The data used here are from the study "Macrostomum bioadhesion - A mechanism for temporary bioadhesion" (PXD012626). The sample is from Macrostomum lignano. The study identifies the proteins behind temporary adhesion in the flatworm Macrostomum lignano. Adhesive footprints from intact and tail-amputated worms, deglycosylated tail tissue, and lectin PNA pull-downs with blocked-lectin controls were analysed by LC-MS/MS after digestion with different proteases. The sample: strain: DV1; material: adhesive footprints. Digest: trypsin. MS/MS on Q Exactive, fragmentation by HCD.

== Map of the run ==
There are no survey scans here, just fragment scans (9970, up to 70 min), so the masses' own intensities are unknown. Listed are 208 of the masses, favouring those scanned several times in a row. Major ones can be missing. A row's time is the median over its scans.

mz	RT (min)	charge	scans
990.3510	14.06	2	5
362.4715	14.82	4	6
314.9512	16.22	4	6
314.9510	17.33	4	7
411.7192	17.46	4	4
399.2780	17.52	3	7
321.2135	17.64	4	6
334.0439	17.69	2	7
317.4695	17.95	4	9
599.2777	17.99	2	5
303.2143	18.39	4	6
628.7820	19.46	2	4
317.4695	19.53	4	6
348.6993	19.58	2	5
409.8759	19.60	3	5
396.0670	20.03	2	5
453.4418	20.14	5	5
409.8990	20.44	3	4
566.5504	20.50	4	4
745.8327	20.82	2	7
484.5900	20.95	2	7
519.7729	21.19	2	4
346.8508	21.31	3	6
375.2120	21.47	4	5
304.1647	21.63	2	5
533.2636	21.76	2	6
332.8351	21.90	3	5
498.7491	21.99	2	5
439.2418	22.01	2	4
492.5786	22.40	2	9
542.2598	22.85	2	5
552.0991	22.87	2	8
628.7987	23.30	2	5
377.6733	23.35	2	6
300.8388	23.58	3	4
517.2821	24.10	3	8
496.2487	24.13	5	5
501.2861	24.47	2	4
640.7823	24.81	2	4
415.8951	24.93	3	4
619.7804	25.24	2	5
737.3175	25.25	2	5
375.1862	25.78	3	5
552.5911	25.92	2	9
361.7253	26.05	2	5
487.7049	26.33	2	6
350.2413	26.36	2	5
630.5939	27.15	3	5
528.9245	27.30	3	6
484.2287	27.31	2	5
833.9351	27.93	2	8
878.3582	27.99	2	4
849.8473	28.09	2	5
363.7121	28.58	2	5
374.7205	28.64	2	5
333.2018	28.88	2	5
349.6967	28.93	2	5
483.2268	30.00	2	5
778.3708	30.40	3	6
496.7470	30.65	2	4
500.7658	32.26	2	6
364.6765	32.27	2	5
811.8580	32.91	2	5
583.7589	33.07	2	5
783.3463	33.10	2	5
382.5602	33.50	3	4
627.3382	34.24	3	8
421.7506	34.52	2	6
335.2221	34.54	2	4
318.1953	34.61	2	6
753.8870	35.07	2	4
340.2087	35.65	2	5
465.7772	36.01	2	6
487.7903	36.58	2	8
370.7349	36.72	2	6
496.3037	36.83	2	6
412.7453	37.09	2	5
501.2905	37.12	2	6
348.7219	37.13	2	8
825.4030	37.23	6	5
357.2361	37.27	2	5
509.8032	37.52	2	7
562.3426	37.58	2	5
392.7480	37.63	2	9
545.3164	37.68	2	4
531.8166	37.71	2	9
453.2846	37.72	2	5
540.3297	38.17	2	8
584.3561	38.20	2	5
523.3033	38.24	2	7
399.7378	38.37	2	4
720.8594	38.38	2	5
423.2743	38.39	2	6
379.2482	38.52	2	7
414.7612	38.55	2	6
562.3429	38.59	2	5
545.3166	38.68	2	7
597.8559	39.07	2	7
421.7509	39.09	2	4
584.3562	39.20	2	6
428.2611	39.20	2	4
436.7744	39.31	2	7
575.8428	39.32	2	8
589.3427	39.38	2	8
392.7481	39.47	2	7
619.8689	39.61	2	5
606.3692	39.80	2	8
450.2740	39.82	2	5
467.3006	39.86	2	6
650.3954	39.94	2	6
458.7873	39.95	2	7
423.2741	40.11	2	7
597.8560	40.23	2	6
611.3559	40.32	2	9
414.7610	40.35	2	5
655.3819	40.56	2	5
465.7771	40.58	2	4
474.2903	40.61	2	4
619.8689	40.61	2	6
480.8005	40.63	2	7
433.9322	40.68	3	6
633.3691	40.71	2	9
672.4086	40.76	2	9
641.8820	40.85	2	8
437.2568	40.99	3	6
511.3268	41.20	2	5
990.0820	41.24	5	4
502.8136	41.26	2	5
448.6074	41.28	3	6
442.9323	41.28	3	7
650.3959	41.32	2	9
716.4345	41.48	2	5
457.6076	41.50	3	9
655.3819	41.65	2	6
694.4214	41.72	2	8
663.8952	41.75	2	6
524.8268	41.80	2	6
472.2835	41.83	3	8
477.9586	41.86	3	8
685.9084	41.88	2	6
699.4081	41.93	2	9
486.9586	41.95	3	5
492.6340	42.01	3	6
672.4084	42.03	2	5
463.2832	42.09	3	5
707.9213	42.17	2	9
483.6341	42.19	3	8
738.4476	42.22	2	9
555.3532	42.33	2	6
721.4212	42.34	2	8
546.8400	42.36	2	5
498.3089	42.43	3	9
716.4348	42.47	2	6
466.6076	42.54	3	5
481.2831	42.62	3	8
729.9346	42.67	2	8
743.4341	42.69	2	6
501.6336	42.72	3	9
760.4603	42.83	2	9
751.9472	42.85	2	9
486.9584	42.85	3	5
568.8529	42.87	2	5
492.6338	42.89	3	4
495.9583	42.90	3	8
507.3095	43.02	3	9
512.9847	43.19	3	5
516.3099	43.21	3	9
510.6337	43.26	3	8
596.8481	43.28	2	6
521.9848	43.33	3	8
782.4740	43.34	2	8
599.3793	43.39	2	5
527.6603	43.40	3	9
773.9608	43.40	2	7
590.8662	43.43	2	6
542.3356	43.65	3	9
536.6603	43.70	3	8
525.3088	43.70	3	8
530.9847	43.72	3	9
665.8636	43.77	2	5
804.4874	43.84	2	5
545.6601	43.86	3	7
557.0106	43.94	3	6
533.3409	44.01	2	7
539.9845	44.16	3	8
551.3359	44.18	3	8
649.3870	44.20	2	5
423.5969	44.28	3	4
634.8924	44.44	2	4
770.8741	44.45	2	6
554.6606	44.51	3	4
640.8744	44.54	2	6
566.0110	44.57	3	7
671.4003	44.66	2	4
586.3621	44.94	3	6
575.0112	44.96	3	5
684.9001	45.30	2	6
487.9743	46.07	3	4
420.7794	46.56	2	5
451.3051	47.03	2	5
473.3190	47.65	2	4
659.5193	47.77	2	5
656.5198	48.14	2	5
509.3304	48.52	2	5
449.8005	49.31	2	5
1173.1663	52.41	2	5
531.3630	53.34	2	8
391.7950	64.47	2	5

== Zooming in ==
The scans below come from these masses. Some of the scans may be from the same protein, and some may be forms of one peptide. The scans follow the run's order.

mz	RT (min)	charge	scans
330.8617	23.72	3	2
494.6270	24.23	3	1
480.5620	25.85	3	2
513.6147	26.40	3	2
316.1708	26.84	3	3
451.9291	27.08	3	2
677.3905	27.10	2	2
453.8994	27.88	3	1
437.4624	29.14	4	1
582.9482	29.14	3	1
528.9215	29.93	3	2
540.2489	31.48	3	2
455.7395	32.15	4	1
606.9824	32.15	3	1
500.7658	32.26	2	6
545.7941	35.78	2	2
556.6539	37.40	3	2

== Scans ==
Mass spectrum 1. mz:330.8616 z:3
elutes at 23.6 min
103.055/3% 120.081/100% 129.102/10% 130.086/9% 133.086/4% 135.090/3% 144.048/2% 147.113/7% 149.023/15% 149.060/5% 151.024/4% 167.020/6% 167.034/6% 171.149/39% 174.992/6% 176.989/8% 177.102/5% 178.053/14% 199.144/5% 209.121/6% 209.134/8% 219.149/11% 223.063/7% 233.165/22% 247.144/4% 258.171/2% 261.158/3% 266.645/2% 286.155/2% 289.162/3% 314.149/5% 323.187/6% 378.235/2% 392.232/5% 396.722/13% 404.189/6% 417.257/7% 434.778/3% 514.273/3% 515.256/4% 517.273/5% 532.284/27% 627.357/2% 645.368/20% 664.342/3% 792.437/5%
Labelled peaks: 147.113 [y1]; 261.158 [y3]; 417.257 [y4]; 209.134 [y4²⁺]; 532.284 [y5]; 266.645 [y5²⁺]; 645.368 [y6]; 323.187 [y6²⁺]; 792.437 [y7]; 396.722 [y7²⁺]; 199.144 [b2]; 129.102 [y1-H2O]; 130.086 [y1-NH3]; 514.273 [y5-H2O]; 515.256 [y5-NH3]; 627.357 [y6-H2O]; 171.149 [a2]; 219.149 [int(VF-CO)]; 247.144 [int(VF)]; 120.081 [immonium F]
Sequences that fit:
#1 VVFIDRGGK - very high
Source protein: VWFA domain-containing protein (A0A1I8JFZ9)

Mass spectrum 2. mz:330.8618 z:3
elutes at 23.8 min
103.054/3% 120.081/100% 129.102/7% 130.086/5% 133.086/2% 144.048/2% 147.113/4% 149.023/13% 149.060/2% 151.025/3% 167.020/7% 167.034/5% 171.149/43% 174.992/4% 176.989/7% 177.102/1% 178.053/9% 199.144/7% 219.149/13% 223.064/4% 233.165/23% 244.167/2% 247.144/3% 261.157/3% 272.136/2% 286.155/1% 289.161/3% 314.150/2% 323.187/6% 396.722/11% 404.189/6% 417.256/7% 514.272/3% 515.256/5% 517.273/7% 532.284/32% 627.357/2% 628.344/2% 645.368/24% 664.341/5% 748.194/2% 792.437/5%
The same precursor as scan 1 and at about the same time. Shared peaks include that scan's y1, y3, y4, y5, y6, y6²⁺, y7 and y7²⁺.
Labelled peaks: 147.113 [y1]; 261.157 [y3]; 417.256 [y4]; 532.284 [y5]; 645.368 [y6]; 323.187 [y6²⁺]; 792.437 [y7]; 396.722 [y7²⁺]; 199.144 [b2]; 129.102 [y1-H2O]; 130.086 [y1-NH3]; 514.272 [y5-H2O]; 515.256 [y5-NH3]; 627.357 [y6-H2O]; 628.344 [y6-NH3]; 171.149 [a2]; 219.149 [int(VF-CO)]; 247.144 [int(VF)]; 272.136 [int(DR)]; 120.081 [immonium F]
Sequences that fit:
#1 VVFIDRGGK - very high
Source protein: VWFA domain-containing protein (A0A1I8JFZ9)

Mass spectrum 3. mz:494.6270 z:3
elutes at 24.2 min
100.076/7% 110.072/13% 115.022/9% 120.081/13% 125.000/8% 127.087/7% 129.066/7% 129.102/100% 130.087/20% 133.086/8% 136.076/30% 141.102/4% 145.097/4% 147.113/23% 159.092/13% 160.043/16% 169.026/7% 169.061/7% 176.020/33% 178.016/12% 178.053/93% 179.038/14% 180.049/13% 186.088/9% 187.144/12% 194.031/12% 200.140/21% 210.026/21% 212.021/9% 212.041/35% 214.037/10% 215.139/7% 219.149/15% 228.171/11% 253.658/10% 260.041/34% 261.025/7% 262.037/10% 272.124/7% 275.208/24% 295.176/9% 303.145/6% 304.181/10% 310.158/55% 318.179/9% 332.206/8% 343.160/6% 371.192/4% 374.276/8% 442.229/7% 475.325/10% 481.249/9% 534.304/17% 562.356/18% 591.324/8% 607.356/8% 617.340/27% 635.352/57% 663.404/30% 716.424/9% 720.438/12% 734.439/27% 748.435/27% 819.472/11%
Labelled peaks: 147.113 [y1]; 275.208 [y2]; 374.276 [y3]; 475.325 [y4]; 562.356 [y5]; 663.404 [y6]; 332.206 [y6²⁺]; 734.439 [y7]; 534.304 [b4]; 635.352 [b5]; 318.179 [b5²⁺]; 748.435 [b6]; 819.472 [b7]; 129.102 [y1-H2O]; 130.087 [y1-NH3]; 716.424 [y7-H2O]; 303.145 [b2-NH3]; 617.340 [b5-H2O]; 607.356 [a5]; 720.438 [a6]; 136.076 [immonium Y]
Sequences that fit:
#1 YRTLTIATSTVKK - very high
Source protein: VWFA domain-containing protein (A0A1I8JFZ9)

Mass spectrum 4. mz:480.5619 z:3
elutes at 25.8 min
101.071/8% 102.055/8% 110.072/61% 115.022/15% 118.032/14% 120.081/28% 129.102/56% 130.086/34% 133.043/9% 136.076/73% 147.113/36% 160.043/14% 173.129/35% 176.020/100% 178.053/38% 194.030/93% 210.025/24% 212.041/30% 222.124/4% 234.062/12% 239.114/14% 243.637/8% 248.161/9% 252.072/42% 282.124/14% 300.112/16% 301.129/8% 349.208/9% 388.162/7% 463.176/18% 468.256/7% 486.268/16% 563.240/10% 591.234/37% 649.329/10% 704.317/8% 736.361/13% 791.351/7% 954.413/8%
Labelled peaks: 147.113 [y1]; 248.161 [y2]; 349.208 [y3]; 486.268 [y4]; 243.637 [y4²⁺]; 649.329 [y5]; 736.361 [y6]; 300.112 [b2]; 463.176 [b3]; 591.234 [b4]; 704.317 [b5]; 791.351 [b6]; 954.413 [b7]; 129.102 [y1-H2O]; 130.086 [y1-NH3]; 468.256 [y4-H2O]; 563.240 [a4]; 388.162 [int(SYH)]; 101.071 [immonium Q]; 110.072 [immonium H]; 136.076 [immonium Y]
Sequences that fit:
#1 C[Pyro-carbamidomethyl]RYQLSYHTTK - moderate
Source protein: VWFA domain-containing protein (A0A1I8JFZ9), if the peptide is right

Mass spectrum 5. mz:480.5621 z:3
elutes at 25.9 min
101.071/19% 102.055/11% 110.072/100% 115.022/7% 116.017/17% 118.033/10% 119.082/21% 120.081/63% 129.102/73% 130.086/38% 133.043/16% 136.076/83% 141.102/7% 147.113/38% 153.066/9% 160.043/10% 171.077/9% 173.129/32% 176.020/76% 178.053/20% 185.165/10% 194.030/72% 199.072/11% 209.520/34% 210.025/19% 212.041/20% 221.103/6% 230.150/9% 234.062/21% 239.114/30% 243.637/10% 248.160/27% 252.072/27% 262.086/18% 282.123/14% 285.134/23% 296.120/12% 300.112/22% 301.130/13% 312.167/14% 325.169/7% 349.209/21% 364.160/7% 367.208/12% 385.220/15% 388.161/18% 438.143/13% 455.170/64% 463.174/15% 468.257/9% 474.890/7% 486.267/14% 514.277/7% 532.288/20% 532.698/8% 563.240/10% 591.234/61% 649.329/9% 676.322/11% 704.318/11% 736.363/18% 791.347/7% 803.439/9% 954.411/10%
Labelled peaks: 147.113 [y1]; 248.160 [y2]; 349.209 [y3]; 486.267 [y4]; 243.637 [y4²⁺]; 649.329 [y5]; 325.169 [y5²⁺]; 736.363 [y6]; 300.112 [b2]; 463.174 [b3]; 591.234 [b4]; 296.120 [b4²⁺]; 704.318 [b5]; 791.347 [b6]; 954.411 [b7]; 129.102 [y1-H2O]; 130.086 [y1-NH3]; 230.150 [y2-H2O]; 468.257 [y4-H2O]; 116.017 [a1]; 563.240 [a4]; 676.322 [a5]; 474.890 [precursor-NH3³⁺]; 388.161 [int(SYH)]; 101.071 [immonium Q]; 110.072 [immonium H]; 136.076 [immonium Y]
Sequences that fit:
#1 C[Pyro-carbamidomethyl]RYQLSYHTTK - moderate
Source protein: VWFA domain-containing protein (A0A1I8JFZ9), if the peptide is right

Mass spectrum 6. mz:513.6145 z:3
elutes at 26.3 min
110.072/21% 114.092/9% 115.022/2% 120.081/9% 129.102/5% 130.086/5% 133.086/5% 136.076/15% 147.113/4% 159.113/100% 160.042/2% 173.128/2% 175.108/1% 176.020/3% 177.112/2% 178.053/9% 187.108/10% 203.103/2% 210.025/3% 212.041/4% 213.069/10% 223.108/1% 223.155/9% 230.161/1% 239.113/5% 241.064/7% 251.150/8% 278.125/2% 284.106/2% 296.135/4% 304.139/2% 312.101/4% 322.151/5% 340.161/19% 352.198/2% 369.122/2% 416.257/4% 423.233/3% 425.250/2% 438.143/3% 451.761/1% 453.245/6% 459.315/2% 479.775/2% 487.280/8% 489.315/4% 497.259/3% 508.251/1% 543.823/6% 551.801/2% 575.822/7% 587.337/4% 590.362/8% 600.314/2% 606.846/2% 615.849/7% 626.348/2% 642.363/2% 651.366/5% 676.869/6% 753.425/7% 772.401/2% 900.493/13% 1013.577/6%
Labelled peaks: 147.113 [y1]; 489.315 [y4]; 590.362 [y5]; 753.425 [y6]; 900.493 [y7]; 1013.577 [y8]; 575.822 [y9²⁺]; 626.348 [y10²⁺]; 676.869 [y11²⁺]; 187.108 [b2]; 129.102 [y1-H2O]; 130.086 [y1-NH3]; 508.251 [b5-H2O]; 159.113 [a2]; 175.108 [int(TT-CO)]; 203.103 [int(TT)]; 223.155 [int(HI-CO)]; 239.113 [int(TH)]; 251.150 [int(HI)]; 322.151 [int(TTH-H2O)]; 340.161 [int(TTH)]; 352.198 [int(THI)]; 453.245 [int(TTHI)]; 110.072 [immonium H]; 120.081 [immonium F]; 136.076 [immonium Y]
Sequences that fit:
#1 SVTTHIFYTSRVK - very high
Source protein: VWFA domain-containing protein (A0A1I8JFZ9)

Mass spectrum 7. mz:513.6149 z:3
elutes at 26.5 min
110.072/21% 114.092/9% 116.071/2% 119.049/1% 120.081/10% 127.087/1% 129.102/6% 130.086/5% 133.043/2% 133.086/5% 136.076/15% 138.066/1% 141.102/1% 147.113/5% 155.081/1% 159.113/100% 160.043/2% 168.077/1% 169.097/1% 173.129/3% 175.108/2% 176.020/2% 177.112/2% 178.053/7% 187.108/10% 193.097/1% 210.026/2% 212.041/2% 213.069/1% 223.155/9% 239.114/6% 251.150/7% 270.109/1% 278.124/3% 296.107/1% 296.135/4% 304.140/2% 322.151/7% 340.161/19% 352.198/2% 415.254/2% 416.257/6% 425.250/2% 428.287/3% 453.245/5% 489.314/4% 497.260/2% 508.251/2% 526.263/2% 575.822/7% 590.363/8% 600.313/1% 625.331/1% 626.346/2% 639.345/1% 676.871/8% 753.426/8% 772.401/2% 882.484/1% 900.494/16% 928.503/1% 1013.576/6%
Same precursor as scan 6 and at about the same time. Recurring here: that scan's y4, y5, y6, y7, y8, y9²⁺, y10²⁺ and y11²⁺.
Labelled peaks: 147.113 [y1]; 489.314 [y4]; 590.363 [y5]; 753.426 [y6]; 900.494 [y7]; 1013.576 [y8]; 575.822 [y9²⁺]; 626.346 [y10²⁺]; 676.871 [y11²⁺]; 187.108 [b2]; 526.263 [b5]; 639.345 [b6]; 129.102 [y1-H2O]; 130.086 [y1-NH3]; 882.484 [y7-H2O]; 169.097 [b2-H2O]; 508.251 [b5-H2O]; 159.113 [a2]; 223.155 [int(HI-CO)]; 239.114 [int(TH)]; 251.150 [int(HI)]; 322.151 [int(TTH-H2O)]; 340.161 [int(TTH)]; 352.198 [int(THI)]; 453.245 [int(TTHI)]; 110.072 [immonium H]; 120.081 [immonium F]; 136.076 [immonium Y]
Sequences that fit:
#1 SVTTHIFYTSRVK - very high
Source protein: VWFA domain-containing protein (A0A1I8JFZ9)

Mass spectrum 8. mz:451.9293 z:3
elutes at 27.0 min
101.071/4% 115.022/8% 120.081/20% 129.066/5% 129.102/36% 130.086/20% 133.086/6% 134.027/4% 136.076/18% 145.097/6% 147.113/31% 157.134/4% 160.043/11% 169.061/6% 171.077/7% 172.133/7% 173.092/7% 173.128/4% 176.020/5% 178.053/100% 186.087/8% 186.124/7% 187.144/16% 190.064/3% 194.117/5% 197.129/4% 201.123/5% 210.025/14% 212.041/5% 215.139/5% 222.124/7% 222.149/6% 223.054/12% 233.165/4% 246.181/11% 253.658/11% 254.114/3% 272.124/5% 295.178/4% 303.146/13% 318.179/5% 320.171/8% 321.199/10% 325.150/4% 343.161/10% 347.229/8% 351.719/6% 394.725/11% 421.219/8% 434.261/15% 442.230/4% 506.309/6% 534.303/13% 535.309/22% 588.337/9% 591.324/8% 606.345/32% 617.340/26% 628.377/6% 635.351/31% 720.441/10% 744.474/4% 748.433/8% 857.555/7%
Compared with scan 3, this peptide measures about 128.09 Da lighter. Recurring here: scan 3's b4, b5, b5²⁺, b6 and y1. Moved by the same mass: scan 3's y3 to 246.181 (y2 here), y4 to 347.229 (y3 here), y5 to 434.261 (y4 here), y6 to 535.309 (y5 here), y7 to 606.345 (y6 here).
Labelled peaks: 147.113 [y1]; 246.181 [y2]; 347.229 [y3]; 434.261 [y4]; 535.309 [y5]; 606.345 [y6]; 320.171 [b2]; 421.219 [b3]; 534.303 [b4]; 635.351 [b5]; 318.179 [b5²⁺]; 748.433 [b6]; 129.102 [y1-H2O]; 130.086 [y1-NH3]; 588.337 [y6-H2O]; 303.146 [b2-NH3]; 617.340 [b5-H2O]; 506.309 [a4]; 720.441 [a6]; 136.076 [immonium Y]
Sequences that fit:
#1 YRTLTIATSTVK - very high
Source protein: VWFA domain-containing protein (A0A1I8JFZ9)

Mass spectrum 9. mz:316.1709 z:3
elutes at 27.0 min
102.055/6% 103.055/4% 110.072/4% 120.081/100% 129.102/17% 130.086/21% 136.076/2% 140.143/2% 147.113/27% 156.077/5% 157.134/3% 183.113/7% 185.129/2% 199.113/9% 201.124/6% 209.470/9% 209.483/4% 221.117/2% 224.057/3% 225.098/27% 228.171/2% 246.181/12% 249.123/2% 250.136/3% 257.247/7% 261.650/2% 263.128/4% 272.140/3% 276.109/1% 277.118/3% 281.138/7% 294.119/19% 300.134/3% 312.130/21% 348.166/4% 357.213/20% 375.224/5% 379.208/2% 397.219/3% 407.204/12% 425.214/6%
Labelled peaks: 147.113 [y1]; 246.181 [y2]; 375.224 [y3]; 261.650 [y4²⁺]; 225.098 [b2]; 312.130 [b3]; 425.214 [b4]; 129.102 [y1-H2O]; 130.086 [y1-NH3]; 228.171 [y2-H2O]; 357.213 [y3-H2O]; 294.119 [b3-H2O]; 407.204 [b4-H2O]; 397.219 [a4]; 183.113 [int(SL-H2O)]; 201.124 [int(SL)]; 249.123 [int(FE-CO)]; 277.118 [int(FE)]; 102.055 [immonium E]; 110.072 [immonium H]; 120.081 [immonium F]
Sequences that fit:
#1 SHSLFEVK - very high
Source protein: VWFA domain-containing protein (A0A1I8JFZ9)

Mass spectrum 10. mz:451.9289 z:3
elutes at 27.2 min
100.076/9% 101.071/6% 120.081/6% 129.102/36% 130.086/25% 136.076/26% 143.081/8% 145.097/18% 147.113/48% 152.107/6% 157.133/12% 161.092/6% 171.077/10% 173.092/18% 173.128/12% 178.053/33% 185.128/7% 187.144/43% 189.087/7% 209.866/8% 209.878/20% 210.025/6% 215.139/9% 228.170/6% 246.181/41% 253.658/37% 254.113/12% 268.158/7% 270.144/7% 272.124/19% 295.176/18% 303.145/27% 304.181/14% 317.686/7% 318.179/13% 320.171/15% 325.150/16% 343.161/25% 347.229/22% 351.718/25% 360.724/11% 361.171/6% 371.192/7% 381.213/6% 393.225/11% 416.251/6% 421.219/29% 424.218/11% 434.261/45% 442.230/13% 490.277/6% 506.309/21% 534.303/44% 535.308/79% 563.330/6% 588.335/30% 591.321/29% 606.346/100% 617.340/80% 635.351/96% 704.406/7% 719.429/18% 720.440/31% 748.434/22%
Same precursor as scan 8 and at about the same time. Recurring here: that scan's b5²⁺, b6, y1, y2, y3, y4, y5 and y6.
Labelled peaks: 147.113 [y1]; 246.181 [y2]; 347.229 [y3]; 434.261 [y4]; 535.308 [y5]; 268.158 [y5²⁺]; 606.346 [y6]; 719.429 [y7]; 320.171 [b2]; 421.219 [b3]; 534.303 [b4]; 635.351 [b5]; 318.179 [b5²⁺]; 748.434 [b6]; 129.102 [y1-H2O]; 130.086 [y1-NH3]; 228.170 [y2-H2O]; 416.251 [y4-H2O]; 588.335 [y6-H2O]; 303.145 [b2-NH3]; 617.340 [b5-H2O]; 393.225 [a3]; 506.309 [a4]; 720.440 [a6]; 145.097 [int(AT-CO)]; 157.133 [int(IA-CO)]; 161.092 [int(TS-CO)]; 171.077 [int(TS-H2O)]; 173.092 [int(AT)]; 185.128 [int(IA)]; 187.144 [int(TL-CO)]; 189.087 [int(TS)]; 215.139 [int(TL)]; 361.171 [int(ATST)]; 136.076 [immonium Y]
Sequences that fit:
#1 YRTLTIATSTVK - very high
Source protein: VWFA domain-containing protein (A0A1I8JFZ9)

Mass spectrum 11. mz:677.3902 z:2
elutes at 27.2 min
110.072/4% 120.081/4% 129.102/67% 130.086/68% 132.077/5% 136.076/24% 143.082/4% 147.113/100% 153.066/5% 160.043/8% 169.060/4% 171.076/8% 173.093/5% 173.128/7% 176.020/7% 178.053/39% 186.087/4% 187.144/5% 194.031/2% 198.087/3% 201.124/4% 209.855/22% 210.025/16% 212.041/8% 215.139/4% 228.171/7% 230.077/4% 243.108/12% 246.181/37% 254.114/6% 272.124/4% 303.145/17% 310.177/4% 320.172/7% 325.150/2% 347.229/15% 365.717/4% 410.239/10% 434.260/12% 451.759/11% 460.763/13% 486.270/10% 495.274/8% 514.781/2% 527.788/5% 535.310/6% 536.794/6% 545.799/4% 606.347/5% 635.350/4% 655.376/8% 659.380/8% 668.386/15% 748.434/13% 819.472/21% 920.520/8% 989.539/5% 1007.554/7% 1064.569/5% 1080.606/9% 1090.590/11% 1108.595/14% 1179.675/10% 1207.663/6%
The same neutral mass as scan 8, at another charge and at about the same time. The peaks in common include that scan's b5, b6, y1, y2, y3, y4, y5 and y6.
Labelled peaks: 147.113 [y1]; 246.181 [y2]; 347.229 [y3]; 434.260 [y4]; 535.310 [y5]; 606.347 [y6]; 320.172 [b2]; 635.350 [b5]; 748.434 [b6]; 819.472 [b7]; 410.239 [b7²⁺]; 920.520 [b8]; 460.763 [b8²⁺]; 1007.554 [b9]; 1108.595 [b10]; 1207.663 [b11]; 129.102 [y1-H2O]; 130.086 [y1-NH3]; 228.171 [y2-H2O]; 303.145 [b2-NH3]; 365.717 [b6-H2O²⁺]; 451.759 [b8-H2O²⁺]; 989.539 [b9-H2O]; 495.274 [b9-H2O²⁺]; 1090.590 [b10-H2O]; 545.799 [b10-H2O²⁺]; 1080.606 [a10]; 1179.675 [a11]; 668.386 [precursor-H2O²⁺]; 173.093 [int(AT)]; 173.128 [int(TV-CO)]; 187.144 [int(TL-CO)]; 201.124 [int(TV)]; 215.139 [int(TL)]; 136.076 [immonium Y]
Sequences that fit:
#1 YRTLTIATSTVK - very high
Source protein: VWFA domain-containing protein (A0A1I8JFZ9)

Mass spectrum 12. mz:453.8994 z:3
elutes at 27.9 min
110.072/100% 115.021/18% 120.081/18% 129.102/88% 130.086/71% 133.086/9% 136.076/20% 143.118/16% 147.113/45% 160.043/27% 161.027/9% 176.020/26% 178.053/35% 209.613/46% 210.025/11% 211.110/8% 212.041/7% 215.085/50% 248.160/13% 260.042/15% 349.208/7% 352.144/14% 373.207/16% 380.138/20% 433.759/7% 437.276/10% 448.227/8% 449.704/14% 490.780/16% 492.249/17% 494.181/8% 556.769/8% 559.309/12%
Labelled peaks: 147.113 [y1]; 248.160 [y2]; 349.208 [y3]; 433.759 [y7²⁺]; 490.780 [y8²⁺]; 559.309 [y9²⁺]; 373.207 [y9³⁺]; 380.138 [b3]; 494.181 [b4]; 449.704 [b7²⁺]; 556.769 [b9²⁺]; 129.102 [y1-H2O]; 130.086 [y1-NH3]; 215.085 [a2]; 352.144 [a3]; 448.227 [precursor-NH3³⁺]; 110.072 [immonium H]; 120.081 [immonium F]
Sequences that fit:
#1 C[Pyro-carbamidomethyl]VHNFRTITTK - moderate
Source protein: VWFA domain-containing protein (A0A1I8JFZ9), if the peptide is right

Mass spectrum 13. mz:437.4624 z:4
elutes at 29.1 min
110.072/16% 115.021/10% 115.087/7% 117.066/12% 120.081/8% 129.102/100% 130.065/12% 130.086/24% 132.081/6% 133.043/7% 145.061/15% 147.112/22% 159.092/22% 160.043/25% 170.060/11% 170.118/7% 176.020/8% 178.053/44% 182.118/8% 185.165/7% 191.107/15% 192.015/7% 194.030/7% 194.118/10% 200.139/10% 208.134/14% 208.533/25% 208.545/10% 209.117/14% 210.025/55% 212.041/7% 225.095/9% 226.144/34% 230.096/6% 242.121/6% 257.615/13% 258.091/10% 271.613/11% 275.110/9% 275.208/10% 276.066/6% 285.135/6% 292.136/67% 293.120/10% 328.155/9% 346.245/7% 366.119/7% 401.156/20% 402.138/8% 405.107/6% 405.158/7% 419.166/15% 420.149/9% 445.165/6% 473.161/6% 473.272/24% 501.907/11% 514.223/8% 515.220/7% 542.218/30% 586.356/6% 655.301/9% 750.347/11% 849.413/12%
Labelled peaks: 147.112 [y1]; 275.208 [y2]; 346.245 [y3]; 750.347 [y6]; 849.413 [y7]; 501.907 [y12³⁺]; 145.061 [b2]; 129.102 [y1-H2O]; 130.086 [y1-NH3]; 117.066 [a2]; 110.072 [immonium H]; 120.081 [immonium F]; 133.043 [immonium C(cam)]
Sequences that fit:
#1 SGVPC[Carbamidomethyl]FHIVC[Carbamidomethyl]DEAKK - very high
Source protein: VWFA domain-containing protein (A0A1I8JFZ9)

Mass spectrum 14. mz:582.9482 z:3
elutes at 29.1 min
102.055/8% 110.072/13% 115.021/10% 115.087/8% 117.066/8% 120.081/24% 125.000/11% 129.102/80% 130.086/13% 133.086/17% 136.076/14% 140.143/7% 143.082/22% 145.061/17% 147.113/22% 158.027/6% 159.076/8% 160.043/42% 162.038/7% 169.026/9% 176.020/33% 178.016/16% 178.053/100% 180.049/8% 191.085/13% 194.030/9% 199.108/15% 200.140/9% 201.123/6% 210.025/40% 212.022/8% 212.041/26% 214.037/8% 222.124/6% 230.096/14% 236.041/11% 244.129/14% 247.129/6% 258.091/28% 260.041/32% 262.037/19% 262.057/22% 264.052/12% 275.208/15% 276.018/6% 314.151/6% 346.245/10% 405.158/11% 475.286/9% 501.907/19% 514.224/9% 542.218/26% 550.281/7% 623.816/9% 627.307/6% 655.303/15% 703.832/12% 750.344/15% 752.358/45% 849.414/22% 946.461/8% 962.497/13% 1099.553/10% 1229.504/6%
Same neutral mass as scan 13, in a different charge state and at about the same time. The peaks in common include that scan's b2, y1, y2, y3, y6, y7 and y12³⁺.
Labelled peaks: 147.113 [y1]; 275.208 [y2]; 346.245 [y3]; 475.286 [y4]; 750.344 [y6]; 849.414 [y7]; 962.497 [y8]; 1099.553 [y9]; 550.281 [y9²⁺]; 623.816 [y10²⁺]; 703.832 [y11²⁺]; 752.358 [y12²⁺]; 501.907 [y12³⁺]; 145.061 [b2]; 244.129 [b3]; 129.102 [y1-H2O]; 130.086 [y1-NH3]; 117.066 [a2]; 405.158 [int(PC[Carbamidomethyl]F)]; 542.218 [int(PC[Carbamidomethyl]FH)]; 655.303 [int(PC[Carbamidomethyl]FHI)]; 102.055 [immonium E]; 110.072 [immonium H]; 120.081 [immonium F]
Sequences that fit:
#1 SGVPC[Carbamidomethyl]FHIVC[Carbamidomethyl]DEAKK - very high
Source protein: VWFA domain-containing protein (A0A1I8JFZ9)

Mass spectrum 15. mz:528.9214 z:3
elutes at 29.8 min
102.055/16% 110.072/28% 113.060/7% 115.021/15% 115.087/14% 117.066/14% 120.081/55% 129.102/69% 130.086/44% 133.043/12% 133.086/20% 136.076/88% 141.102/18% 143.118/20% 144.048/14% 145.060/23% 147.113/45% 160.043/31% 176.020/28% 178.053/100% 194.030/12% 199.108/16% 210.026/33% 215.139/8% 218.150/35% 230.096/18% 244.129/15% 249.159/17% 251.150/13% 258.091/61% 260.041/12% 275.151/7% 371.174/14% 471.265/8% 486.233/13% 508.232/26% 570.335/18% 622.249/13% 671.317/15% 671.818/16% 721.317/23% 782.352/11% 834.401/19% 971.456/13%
Labelled peaks: 147.113 [y1]; 218.150 [y2]; 622.249 [y5]; 721.317 [y6]; 834.401 [y7]; 971.456 [y8]; 486.233 [y8²⁺]; 671.317 [y11²⁺]; 145.060 [b2]; 244.129 [b3]; 129.102 [y1-H2O]; 130.086 [y1-NH3]; 117.066 [a2]; 371.174 [int(PC[Carbamidomethyl]I)]; 508.232 [int(PC[Carbamidomethyl]IH)]; 102.055 [immonium E]; 110.072 [immonium H]; 133.043 [immonium C(cam)]; 671.818 [y11²⁺ M+1]
Sequences that fit:
#1 SGVPC[Carbamidomethyl]IHIVC[Carbamidomethyl]DEAK - very high
Source protein: VWFA domain-containing protein (A0A1I8JFZ9)

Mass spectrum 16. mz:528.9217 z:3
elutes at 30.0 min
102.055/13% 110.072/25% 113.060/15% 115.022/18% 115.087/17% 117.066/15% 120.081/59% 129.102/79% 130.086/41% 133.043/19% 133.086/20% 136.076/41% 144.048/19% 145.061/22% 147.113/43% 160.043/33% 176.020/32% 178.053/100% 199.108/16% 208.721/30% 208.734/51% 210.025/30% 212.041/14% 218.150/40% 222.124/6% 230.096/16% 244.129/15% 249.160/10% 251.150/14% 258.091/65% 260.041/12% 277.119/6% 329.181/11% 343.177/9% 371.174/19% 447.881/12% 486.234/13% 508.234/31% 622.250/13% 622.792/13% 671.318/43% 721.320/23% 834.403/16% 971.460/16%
The same precursor as scan 15 and at about the same time. The peaks in common include that scan's y1, y2, y5, y6, y7, y8, y8²⁺ and y11²⁺.
Labelled peaks: 147.113 [y1]; 218.150 [y2]; 622.250 [y5]; 721.320 [y6]; 834.403 [y7]; 971.460 [y8]; 486.234 [y8²⁺]; 622.792 [y10²⁺]; 671.318 [y11²⁺]; 447.881 [y11³⁺]; 145.061 [b2]; 244.129 [b3]; 129.102 [y1-H2O]; 130.086 [y1-NH3]; 329.181 [y3-H2O]; 117.066 [a2]; 371.174 [int(PC[Carbamidomethyl]I)]; 508.234 [int(PC[Carbamidomethyl]IH)]; 102.055 [immonium E]; 110.072 [immonium H]; 133.043 [immonium C(cam)]
Sequences that fit:
#1 SGVPC[Carbamidomethyl]IHIVC[Carbamidomethyl]DEAK - very high
Source protein: VWFA domain-containing protein (A0A1I8JFZ9)

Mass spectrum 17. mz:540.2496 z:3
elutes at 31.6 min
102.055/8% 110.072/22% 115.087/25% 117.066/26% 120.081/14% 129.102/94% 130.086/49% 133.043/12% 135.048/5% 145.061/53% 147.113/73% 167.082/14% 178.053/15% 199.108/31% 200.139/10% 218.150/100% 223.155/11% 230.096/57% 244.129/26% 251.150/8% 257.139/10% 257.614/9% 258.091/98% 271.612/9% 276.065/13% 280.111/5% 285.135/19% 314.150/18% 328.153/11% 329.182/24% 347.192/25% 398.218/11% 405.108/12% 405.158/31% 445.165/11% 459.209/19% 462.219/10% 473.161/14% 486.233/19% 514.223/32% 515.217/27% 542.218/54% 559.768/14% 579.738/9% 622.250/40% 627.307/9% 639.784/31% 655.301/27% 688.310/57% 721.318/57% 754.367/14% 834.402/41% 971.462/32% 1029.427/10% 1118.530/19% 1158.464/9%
Relative to scan 13, the neutral mass is about 128.09 Da lighter. Recurring here: that scan's b2 and y1. Moved by the same mass, divided by the ion's charge: that scan's y3 to 218.150 (y2 here), y6 to 622.250 (y5 here), y7 to 721.318 (y6 here), y12³⁺ to 459.209 (y11³⁺ here).
Labelled peaks: 147.113 [y1]; 218.150 [y2]; 347.192 [y3]; 462.219 [y4]; 622.250 [y5]; 721.318 [y6]; 834.402 [y7]; 971.462 [y8]; 486.233 [y8²⁺]; 1118.530 [y9]; 559.768 [y9²⁺]; 639.784 [y10²⁺]; 688.310 [y11²⁺]; 459.209 [y11³⁺]; 145.061 [b2]; 244.129 [b3]; 129.102 [y1-H2O]; 130.086 [y1-NH3]; 200.139 [y2-H2O]; 329.182 [y3-H2O]; 117.066 [a2]; 223.155 [int(HI-CO)]; 230.096 [int(PC[Carbamidomethyl]-CO)]; 251.150 [int(HI)]; 257.139 [int(FH-CO)]; 258.091 [int(PC[Carbamidomethyl])]; 276.065 [int(C[Carbamidomethyl]D)]; 285.135 [int(FH)]; 398.218 [int(FHI)]; 405.108 [int(C[Carbamidomethyl]DE)]; 405.158 [int(PC[Carbamidomethyl]F)]; 445.165 [int(C[Carbamidomethyl]FH)]; 542.218 [int(PC[Carbamidomethyl]FH)]; 655.301 [int(PC[Carbamidomethyl]FHI)]; 754.367 [int(PC[Carbamidomethyl]FHIV)]; 102.055 [immonium E]; 110.072 [immonium H]; 120.081 [immonium F]; 133.043 [immonium C(cam)]
Sequences that fit:
#1 SGVPC[Carbamidomethyl]FHIVC[Carbamidomethyl]DEAK - very high
Source protein: VWFA domain-containing protein (A0A1I8JFZ9)

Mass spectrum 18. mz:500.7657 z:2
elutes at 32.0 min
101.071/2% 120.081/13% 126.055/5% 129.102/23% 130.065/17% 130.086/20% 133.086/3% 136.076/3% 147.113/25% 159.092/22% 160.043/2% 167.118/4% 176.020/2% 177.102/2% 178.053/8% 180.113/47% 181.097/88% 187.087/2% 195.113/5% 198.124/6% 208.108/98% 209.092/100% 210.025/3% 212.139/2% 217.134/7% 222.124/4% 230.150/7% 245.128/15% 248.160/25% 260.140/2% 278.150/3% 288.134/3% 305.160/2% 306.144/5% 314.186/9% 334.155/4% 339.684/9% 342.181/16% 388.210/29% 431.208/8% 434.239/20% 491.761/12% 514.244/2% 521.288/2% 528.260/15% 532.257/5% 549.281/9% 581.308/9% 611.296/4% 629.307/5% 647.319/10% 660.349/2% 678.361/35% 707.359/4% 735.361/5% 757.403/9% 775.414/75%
Labelled peaks: 147.113 [y1]; 248.160 [y2]; 434.239 [y3]; 581.308 [y4]; 678.361 [y5]; 339.684 [y5²⁺]; 775.414 [y6]; 388.210 [y6²⁺]; 129.102 [y1-H2O]; 130.086 [y1-NH3]; 230.150 [y2-H2O]; 660.349 [y5-H2O]; 757.403 [y6-H2O]; 208.108 [b2-H2O]; 209.092 [b2-NH3]; 305.160 [b3-H2O]; 306.144 [b3-NH3]; 549.281 [b5-H2O]; 735.361 [b6-H2O]; 101.071 [a1]; 198.124 [a2]; 491.761 [precursor-H2O²⁺]; 167.118 [int(PP-CO)]; 195.113 [int(PP)]; 217.134 [int(PF-CO)]; 245.128 [int(PF)]; 260.140 [int(WT-CO)]; 288.134 [int(WT)]; 334.155 [int(FW)]; 342.181 [int(PPF)]; 431.208 [int(PFW)]; 528.260 [int(PPFW)]; 532.257 [int(PFWT)]; 629.307 [int(PPFWT)]; 120.081 [immonium F]; 159.092 [immonium W]
Sequences that fit:
#1 QPPPFWTK - very high
Source protein: VWFA domain-containing protein (A0A1I8JFZ9)

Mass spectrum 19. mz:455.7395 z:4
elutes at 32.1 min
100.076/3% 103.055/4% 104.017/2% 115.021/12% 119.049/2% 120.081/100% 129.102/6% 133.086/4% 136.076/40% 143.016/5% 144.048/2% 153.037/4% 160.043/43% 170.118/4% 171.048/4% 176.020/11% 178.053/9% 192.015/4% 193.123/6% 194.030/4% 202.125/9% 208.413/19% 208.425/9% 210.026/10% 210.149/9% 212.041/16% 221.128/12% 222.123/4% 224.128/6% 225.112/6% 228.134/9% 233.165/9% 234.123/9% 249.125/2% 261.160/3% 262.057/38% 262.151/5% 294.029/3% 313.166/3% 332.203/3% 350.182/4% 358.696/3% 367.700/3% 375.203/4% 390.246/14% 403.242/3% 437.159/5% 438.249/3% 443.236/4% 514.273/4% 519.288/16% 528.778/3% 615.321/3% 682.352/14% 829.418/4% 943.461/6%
Labelled peaks: 390.246 [y3]; 519.288 [y4]; 682.352 [y5]; 829.418 [y6]; 943.461 [y7]; 528.778 [y8²⁺]; 514.273 [b5]; 615.321 [b6]; 129.102 [y1-H2O]; 249.125 [b5-NH3²⁺]; 375.203 [int(FLN)]; 443.236 [int(GRTQ)]; 120.081 [immonium F]; 136.076 [immonium Y]
Sequences that fit:
#1 AGRTQTFLNFYESRK via the M+2 peak - very high
Source protein: VWFA domain-containing protein (A0A1I8JFZ9)

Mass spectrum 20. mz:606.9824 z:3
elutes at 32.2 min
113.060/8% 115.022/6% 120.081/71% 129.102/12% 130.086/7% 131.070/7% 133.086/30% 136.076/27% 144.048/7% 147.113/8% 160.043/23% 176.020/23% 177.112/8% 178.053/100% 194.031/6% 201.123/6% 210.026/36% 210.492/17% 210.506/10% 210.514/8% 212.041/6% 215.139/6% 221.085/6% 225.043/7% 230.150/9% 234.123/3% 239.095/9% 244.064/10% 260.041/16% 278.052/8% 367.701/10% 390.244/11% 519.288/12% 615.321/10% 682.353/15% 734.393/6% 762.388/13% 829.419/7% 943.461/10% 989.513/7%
Labelled peaks: 147.113 [y1]; 390.244 [y3]; 519.288 [y4]; 682.353 [y5]; 829.419 [y6]; 943.461 [y7]; 615.321 [b6]; 762.388 [b7]; 989.513 [b9]; 129.102 [y1-H2O]; 130.086 [y1-NH3]; 734.393 [a7]; 120.081 [immonium F]; 136.076 [immonium Y]
Sequences that fit:
#1 AGRTQTFLNFYESRK via the M+1 peak - very high
Source protein: VWFA domain-containing protein (A0A1I8JFZ9)

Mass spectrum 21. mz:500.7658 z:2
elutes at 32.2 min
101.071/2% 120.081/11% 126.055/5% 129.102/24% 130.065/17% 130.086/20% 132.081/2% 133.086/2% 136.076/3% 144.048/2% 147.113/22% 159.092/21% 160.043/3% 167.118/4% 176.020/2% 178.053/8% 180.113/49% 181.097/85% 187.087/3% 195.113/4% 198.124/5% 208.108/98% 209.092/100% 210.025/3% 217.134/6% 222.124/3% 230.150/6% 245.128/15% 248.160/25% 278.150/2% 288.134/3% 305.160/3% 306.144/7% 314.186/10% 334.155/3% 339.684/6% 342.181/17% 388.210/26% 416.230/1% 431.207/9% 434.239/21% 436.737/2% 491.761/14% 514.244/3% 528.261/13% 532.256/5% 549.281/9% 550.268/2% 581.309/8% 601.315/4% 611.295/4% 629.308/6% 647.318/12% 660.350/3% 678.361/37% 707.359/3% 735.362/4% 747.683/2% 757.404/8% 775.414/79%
Same precursor as scan 18 and at about the same time. Shared peaks include scan 18's y1, y2, y3, y4, y5, y5²⁺, y6 and y6²⁺.
Labelled peaks: 147.113 [y1]; 248.160 [y2]; 434.239 [y3]; 581.309 [y4]; 678.361 [y5]; 339.684 [y5²⁺]; 775.414 [y6]; 388.210 [y6²⁺]; 436.737 [y7²⁺]; 129.102 [y1-H2O]; 130.086 [y1-NH3]; 230.150 [y2-H2O]; 416.230 [y3-H2O]; 660.350 [y5-H2O]; 757.404 [y6-H2O]; 208.108 [b2-H2O]; 209.092 [b2-NH3]; 305.160 [b3-H2O]; 306.144 [b3-NH3]; 549.281 [b5-H2O]; 550.268 [b5-NH3]; 735.362 [b6-H2O]; 101.071 [a1]; 198.124 [a2]; 491.761 [precursor-H2O²⁺]; 167.118 [int(PP-CO)]; 195.113 [int(PP)]; 217.134 [int(PF-CO)]; 245.128 [int(PF)]; 288.134 [int(WT)]; 334.155 [int(FW)]; 342.181 [int(PPF)]; 431.207 [int(PFW)]; 528.261 [int(PPFW)]; 532.256 [int(PFWT)]; 629.308 [int(PPFWT)]; 120.081 [immonium F]; 159.092 [immonium W]
Sequences that fit:
#1 QPPPFWTK - very high
Source protein: VWFA domain-containing protein (A0A1I8JFZ9)

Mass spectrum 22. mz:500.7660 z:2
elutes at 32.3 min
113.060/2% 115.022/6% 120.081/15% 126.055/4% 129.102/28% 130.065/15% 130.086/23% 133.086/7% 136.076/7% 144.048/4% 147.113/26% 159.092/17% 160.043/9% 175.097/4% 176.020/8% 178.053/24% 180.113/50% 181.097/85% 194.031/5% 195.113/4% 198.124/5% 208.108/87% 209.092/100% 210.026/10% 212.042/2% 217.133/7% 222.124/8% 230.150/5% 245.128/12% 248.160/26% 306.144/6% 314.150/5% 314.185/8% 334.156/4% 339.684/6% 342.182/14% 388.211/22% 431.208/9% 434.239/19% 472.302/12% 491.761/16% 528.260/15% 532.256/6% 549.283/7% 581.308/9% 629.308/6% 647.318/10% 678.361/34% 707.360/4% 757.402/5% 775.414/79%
Same precursor as scan 21 and at about the same time. The peaks in common include that scan's y1, y2, y3, y4, y5, y5²⁺, y6 and y6²⁺.
Labelled peaks: 147.113 [y1]; 248.160 [y2]; 434.239 [y3]; 581.308 [y4]; 678.361 [y5]; 339.684 [y5²⁺]; 775.414 [y6]; 388.211 [y6²⁺]; 129.102 [y1-H2O]; 130.086 [y1-NH3]; 230.150 [y2-H2O]; 757.402 [y6-H2O]; 208.108 [b2-H2O]; 209.092 [b2-NH3]; 306.144 [b3-NH3]; 549.283 [b5-H2O]; 198.124 [a2]; 491.761 [precursor-H2O²⁺]; 195.113 [int(PP)]; 217.133 [int(PF-CO)]; 245.128 [int(PF)]; 334.156 [int(FW)]; 342.182 [int(PPF)]; 431.208 [int(PFW)]; 528.260 [int(PPFW)]; 532.256 [int(PFWT)]; 629.308 [int(PPFWT)]; 120.081 [immonium F]; 159.092 [immonium W]
Sequences that fit:
#1 QPPPFWTK - very high
Source protein: VWFA domain-containing protein (A0A1I8JFZ9)

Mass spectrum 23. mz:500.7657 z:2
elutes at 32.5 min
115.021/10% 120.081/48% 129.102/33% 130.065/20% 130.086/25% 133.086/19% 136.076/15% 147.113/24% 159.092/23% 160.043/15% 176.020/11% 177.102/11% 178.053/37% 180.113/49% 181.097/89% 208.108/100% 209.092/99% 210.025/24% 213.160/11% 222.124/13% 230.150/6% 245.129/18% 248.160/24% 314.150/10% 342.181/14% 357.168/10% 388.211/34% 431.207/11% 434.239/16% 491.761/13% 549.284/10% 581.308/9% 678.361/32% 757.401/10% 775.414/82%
The same precursor as scan 18. Shared peaks include scan 18's y1, y2, y3, y4, y5, y6 and y6²⁺.
Labelled peaks: 147.113 [y1]; 248.160 [y2]; 434.239 [y3]; 581.308 [y4]; 678.361 [y5]; 775.414 [y6]; 388.211 [y6²⁺]; 129.102 [y1-H2O]; 130.086 [y1-NH3]; 230.150 [y2-H2O]; 757.401 [y6-H2O]; 208.108 [b2-H2O]; 209.092 [b2-NH3]; 549.284 [b5-H2O]; 491.761 [precursor-H2O²⁺]; 245.129 [int(PF)]; 342.181 [int(PPF)]; 431.207 [int(PFW)]; 120.081 [immonium F]; 159.092 [immonium W]
Sequences that fit:
#1 QPPPFWTK - very high
Source protein: VWFA domain-containing protein (A0A1I8JFZ9)

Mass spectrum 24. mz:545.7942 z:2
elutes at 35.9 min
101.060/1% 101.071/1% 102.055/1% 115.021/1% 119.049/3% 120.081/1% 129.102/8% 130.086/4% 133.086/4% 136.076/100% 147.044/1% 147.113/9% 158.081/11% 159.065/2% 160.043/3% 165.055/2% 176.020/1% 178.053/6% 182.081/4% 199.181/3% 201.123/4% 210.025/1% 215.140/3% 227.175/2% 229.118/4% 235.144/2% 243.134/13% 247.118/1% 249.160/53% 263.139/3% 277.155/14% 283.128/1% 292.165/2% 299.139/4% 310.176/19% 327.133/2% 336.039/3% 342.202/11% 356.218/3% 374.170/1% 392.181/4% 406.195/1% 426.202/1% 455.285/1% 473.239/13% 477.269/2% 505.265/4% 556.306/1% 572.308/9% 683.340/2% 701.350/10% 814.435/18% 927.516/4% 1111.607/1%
Labelled peaks: 147.113 [y1]; 310.176 [y2]; 473.239 [y3]; 572.308 [y4]; 701.350 [y5]; 814.435 [y6]; 927.516 [y7]; 277.155 [b2]; 129.102 [y1-H2O]; 130.086 [y1-NH3]; 292.165 [y2-H2O]; 683.340 [y5-H2O]; 249.160 [a2]; 199.181 [int(LI-CO)]; 201.123 [int(EV-CO)]; 215.140 [int(IE-CO)]; 227.175 [int(LI)]; 229.118 [int(EV)]; 235.144 [int(VY-CO)]; 243.134 [int(IE)]; 263.139 [int(VY)]; 299.139 [int(YY-CO)]; 327.133 [int(YY)]; 342.202 [int(IEV)]; 356.218 [int(LIE)]; 374.170 [int(EVY-H2O)]; 392.181 [int(EVY)]; 426.202 [int(VYY)]; 455.285 [int(LIEV)]; 505.265 [int(IEVY)]; 102.055 [immonium E]; 136.076 [immonium Y]
Sequences that fit:
#1 YLIEVYYK - very high
Source protein: VWFA domain-containing protein (A0A1I8JFZ9)

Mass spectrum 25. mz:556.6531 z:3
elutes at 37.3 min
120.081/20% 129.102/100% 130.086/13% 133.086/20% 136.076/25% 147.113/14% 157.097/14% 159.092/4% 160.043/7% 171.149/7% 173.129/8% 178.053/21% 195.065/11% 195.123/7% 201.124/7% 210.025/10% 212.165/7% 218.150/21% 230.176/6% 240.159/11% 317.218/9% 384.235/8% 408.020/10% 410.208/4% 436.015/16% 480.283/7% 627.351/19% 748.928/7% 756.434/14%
Labelled peaks: 147.113 [y1]; 218.150 [y2]; 317.218 [y3]; 480.283 [y4]; 627.351 [y5]; 756.434 [y13²⁺]; 157.097 [b2]; 130.086 [y1-NH3]; 201.124 [y2-NH3]; 129.102 [a2]; 384.235 [int(INR)]; 410.208 [int(VFY)]; 120.081 [immonium F]; 136.076 [immonium Y]
Sequences that fit:
#1 GVINRVTTTVFYVAK - high
Source protein: VWFA domain-containing protein (A0A1I8JFZ9)

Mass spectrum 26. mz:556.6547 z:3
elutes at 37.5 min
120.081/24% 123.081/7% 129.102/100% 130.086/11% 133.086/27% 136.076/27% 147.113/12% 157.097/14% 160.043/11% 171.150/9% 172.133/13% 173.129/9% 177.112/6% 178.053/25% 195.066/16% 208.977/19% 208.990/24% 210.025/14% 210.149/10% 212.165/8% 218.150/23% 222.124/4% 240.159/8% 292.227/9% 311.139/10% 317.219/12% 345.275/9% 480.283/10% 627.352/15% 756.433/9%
The same precursor as scan 25 and at about the same time. Shared peaks include that scan's b2, y1, y2, y3, y4, y5 and y13²⁺.
Labelled peaks: 147.113 [y1]; 218.150 [y2]; 317.219 [y3]; 480.283 [y4]; 627.352 [y5]; 756.433 [y13²⁺]; 157.097 [b2]; 130.086 [y1-NH3]; 129.102 [a2]; 311.139 [int(FY)]; 120.081 [immonium F]; 136.076 [immonium Y]
Sequences that fit:
#1 GVINRVTTTVFYVAK - high
Source protein: VWFA domain-containing protein (A0A1I8JFZ9)

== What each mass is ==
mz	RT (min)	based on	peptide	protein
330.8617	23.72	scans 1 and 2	VVFIDRGGK	VWFA domain-containing protein (A0A1I8JFZ9)
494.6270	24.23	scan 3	YRTLTIATSTVKK	VWFA domain-containing protein (A0A1I8JFZ9)
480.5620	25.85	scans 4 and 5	C[Pyro-carbamidomethyl]RYQLSYHTTK (uncertain)	VWFA domain-containing protein (A0A1I8JFZ9), if the peptide is right
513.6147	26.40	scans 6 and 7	SVTTHIFYTSRVK	VWFA domain-containing protein (A0A1I8JFZ9)
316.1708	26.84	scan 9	SHSLFEVK	VWFA domain-containing protein (A0A1I8JFZ9)
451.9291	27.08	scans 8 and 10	YRTLTIATSTVK	VWFA domain-containing protein (A0A1I8JFZ9)
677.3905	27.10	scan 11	YRTLTIATSTVK	VWFA domain-containing protein (A0A1I8JFZ9)
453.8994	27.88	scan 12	C[Pyro-carbamidomethyl]VHNFRTITTK (uncertain)	VWFA domain-containing protein (A0A1I8JFZ9), if the peptide is right
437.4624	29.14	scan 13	SGVPC[Carbamidomethyl]FHIVC[Carbamidomethyl]DEAKK	VWFA domain-containing protein (A0A1I8JFZ9)
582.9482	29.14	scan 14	SGVPC[Carbamidomethyl]FHIVC[Carbamidomethyl]DEAKK	VWFA domain-containing protein (A0A1I8JFZ9)
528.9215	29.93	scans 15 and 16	SGVPC[Carbamidomethyl]IHIVC[Carbamidomethyl]DEAK	VWFA domain-containing protein (A0A1I8JFZ9)
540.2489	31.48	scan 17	SGVPC[Carbamidomethyl]FHIVC[Carbamidomethyl]DEAK	VWFA domain-containing protein (A0A1I8JFZ9)
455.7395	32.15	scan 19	AGRTQTFLNFYESRK via the M+2 peak	VWFA domain-containing protein (A0A1I8JFZ9)
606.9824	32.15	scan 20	AGRTQTFLNFYESRK via the M+1 peak	VWFA domain-containing protein (A0A1I8JFZ9)
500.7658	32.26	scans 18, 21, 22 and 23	QPPPFWTK	VWFA domain-containing protein (A0A1I8JFZ9)
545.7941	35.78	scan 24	YLIEVYYK	VWFA domain-containing protein (A0A1I8JFZ9)
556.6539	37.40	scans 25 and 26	GVINRVTTTVFYVAK	VWFA domain-containing protein (A0A1I8JFZ9)

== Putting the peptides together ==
- Scans 1, 2, 3, 6, 7, 8, 9, 10, 11, 13, 14, 15, 16, 17, 18, 19, 20, 21, 22, 23, 24, 25 and 26: 12 peptides of VWFA domain-containing protein (A0A1I8JFZ9). These scans cover residues 835-847, 981-988, 1077-1091, 1151-1163, 1318-1332, 1375-1383, 1569-1576, 1632-1639, 1712-1725 and 4665-4679 of its 5061 residues. Scans 4, 5 and 12 may belong here too.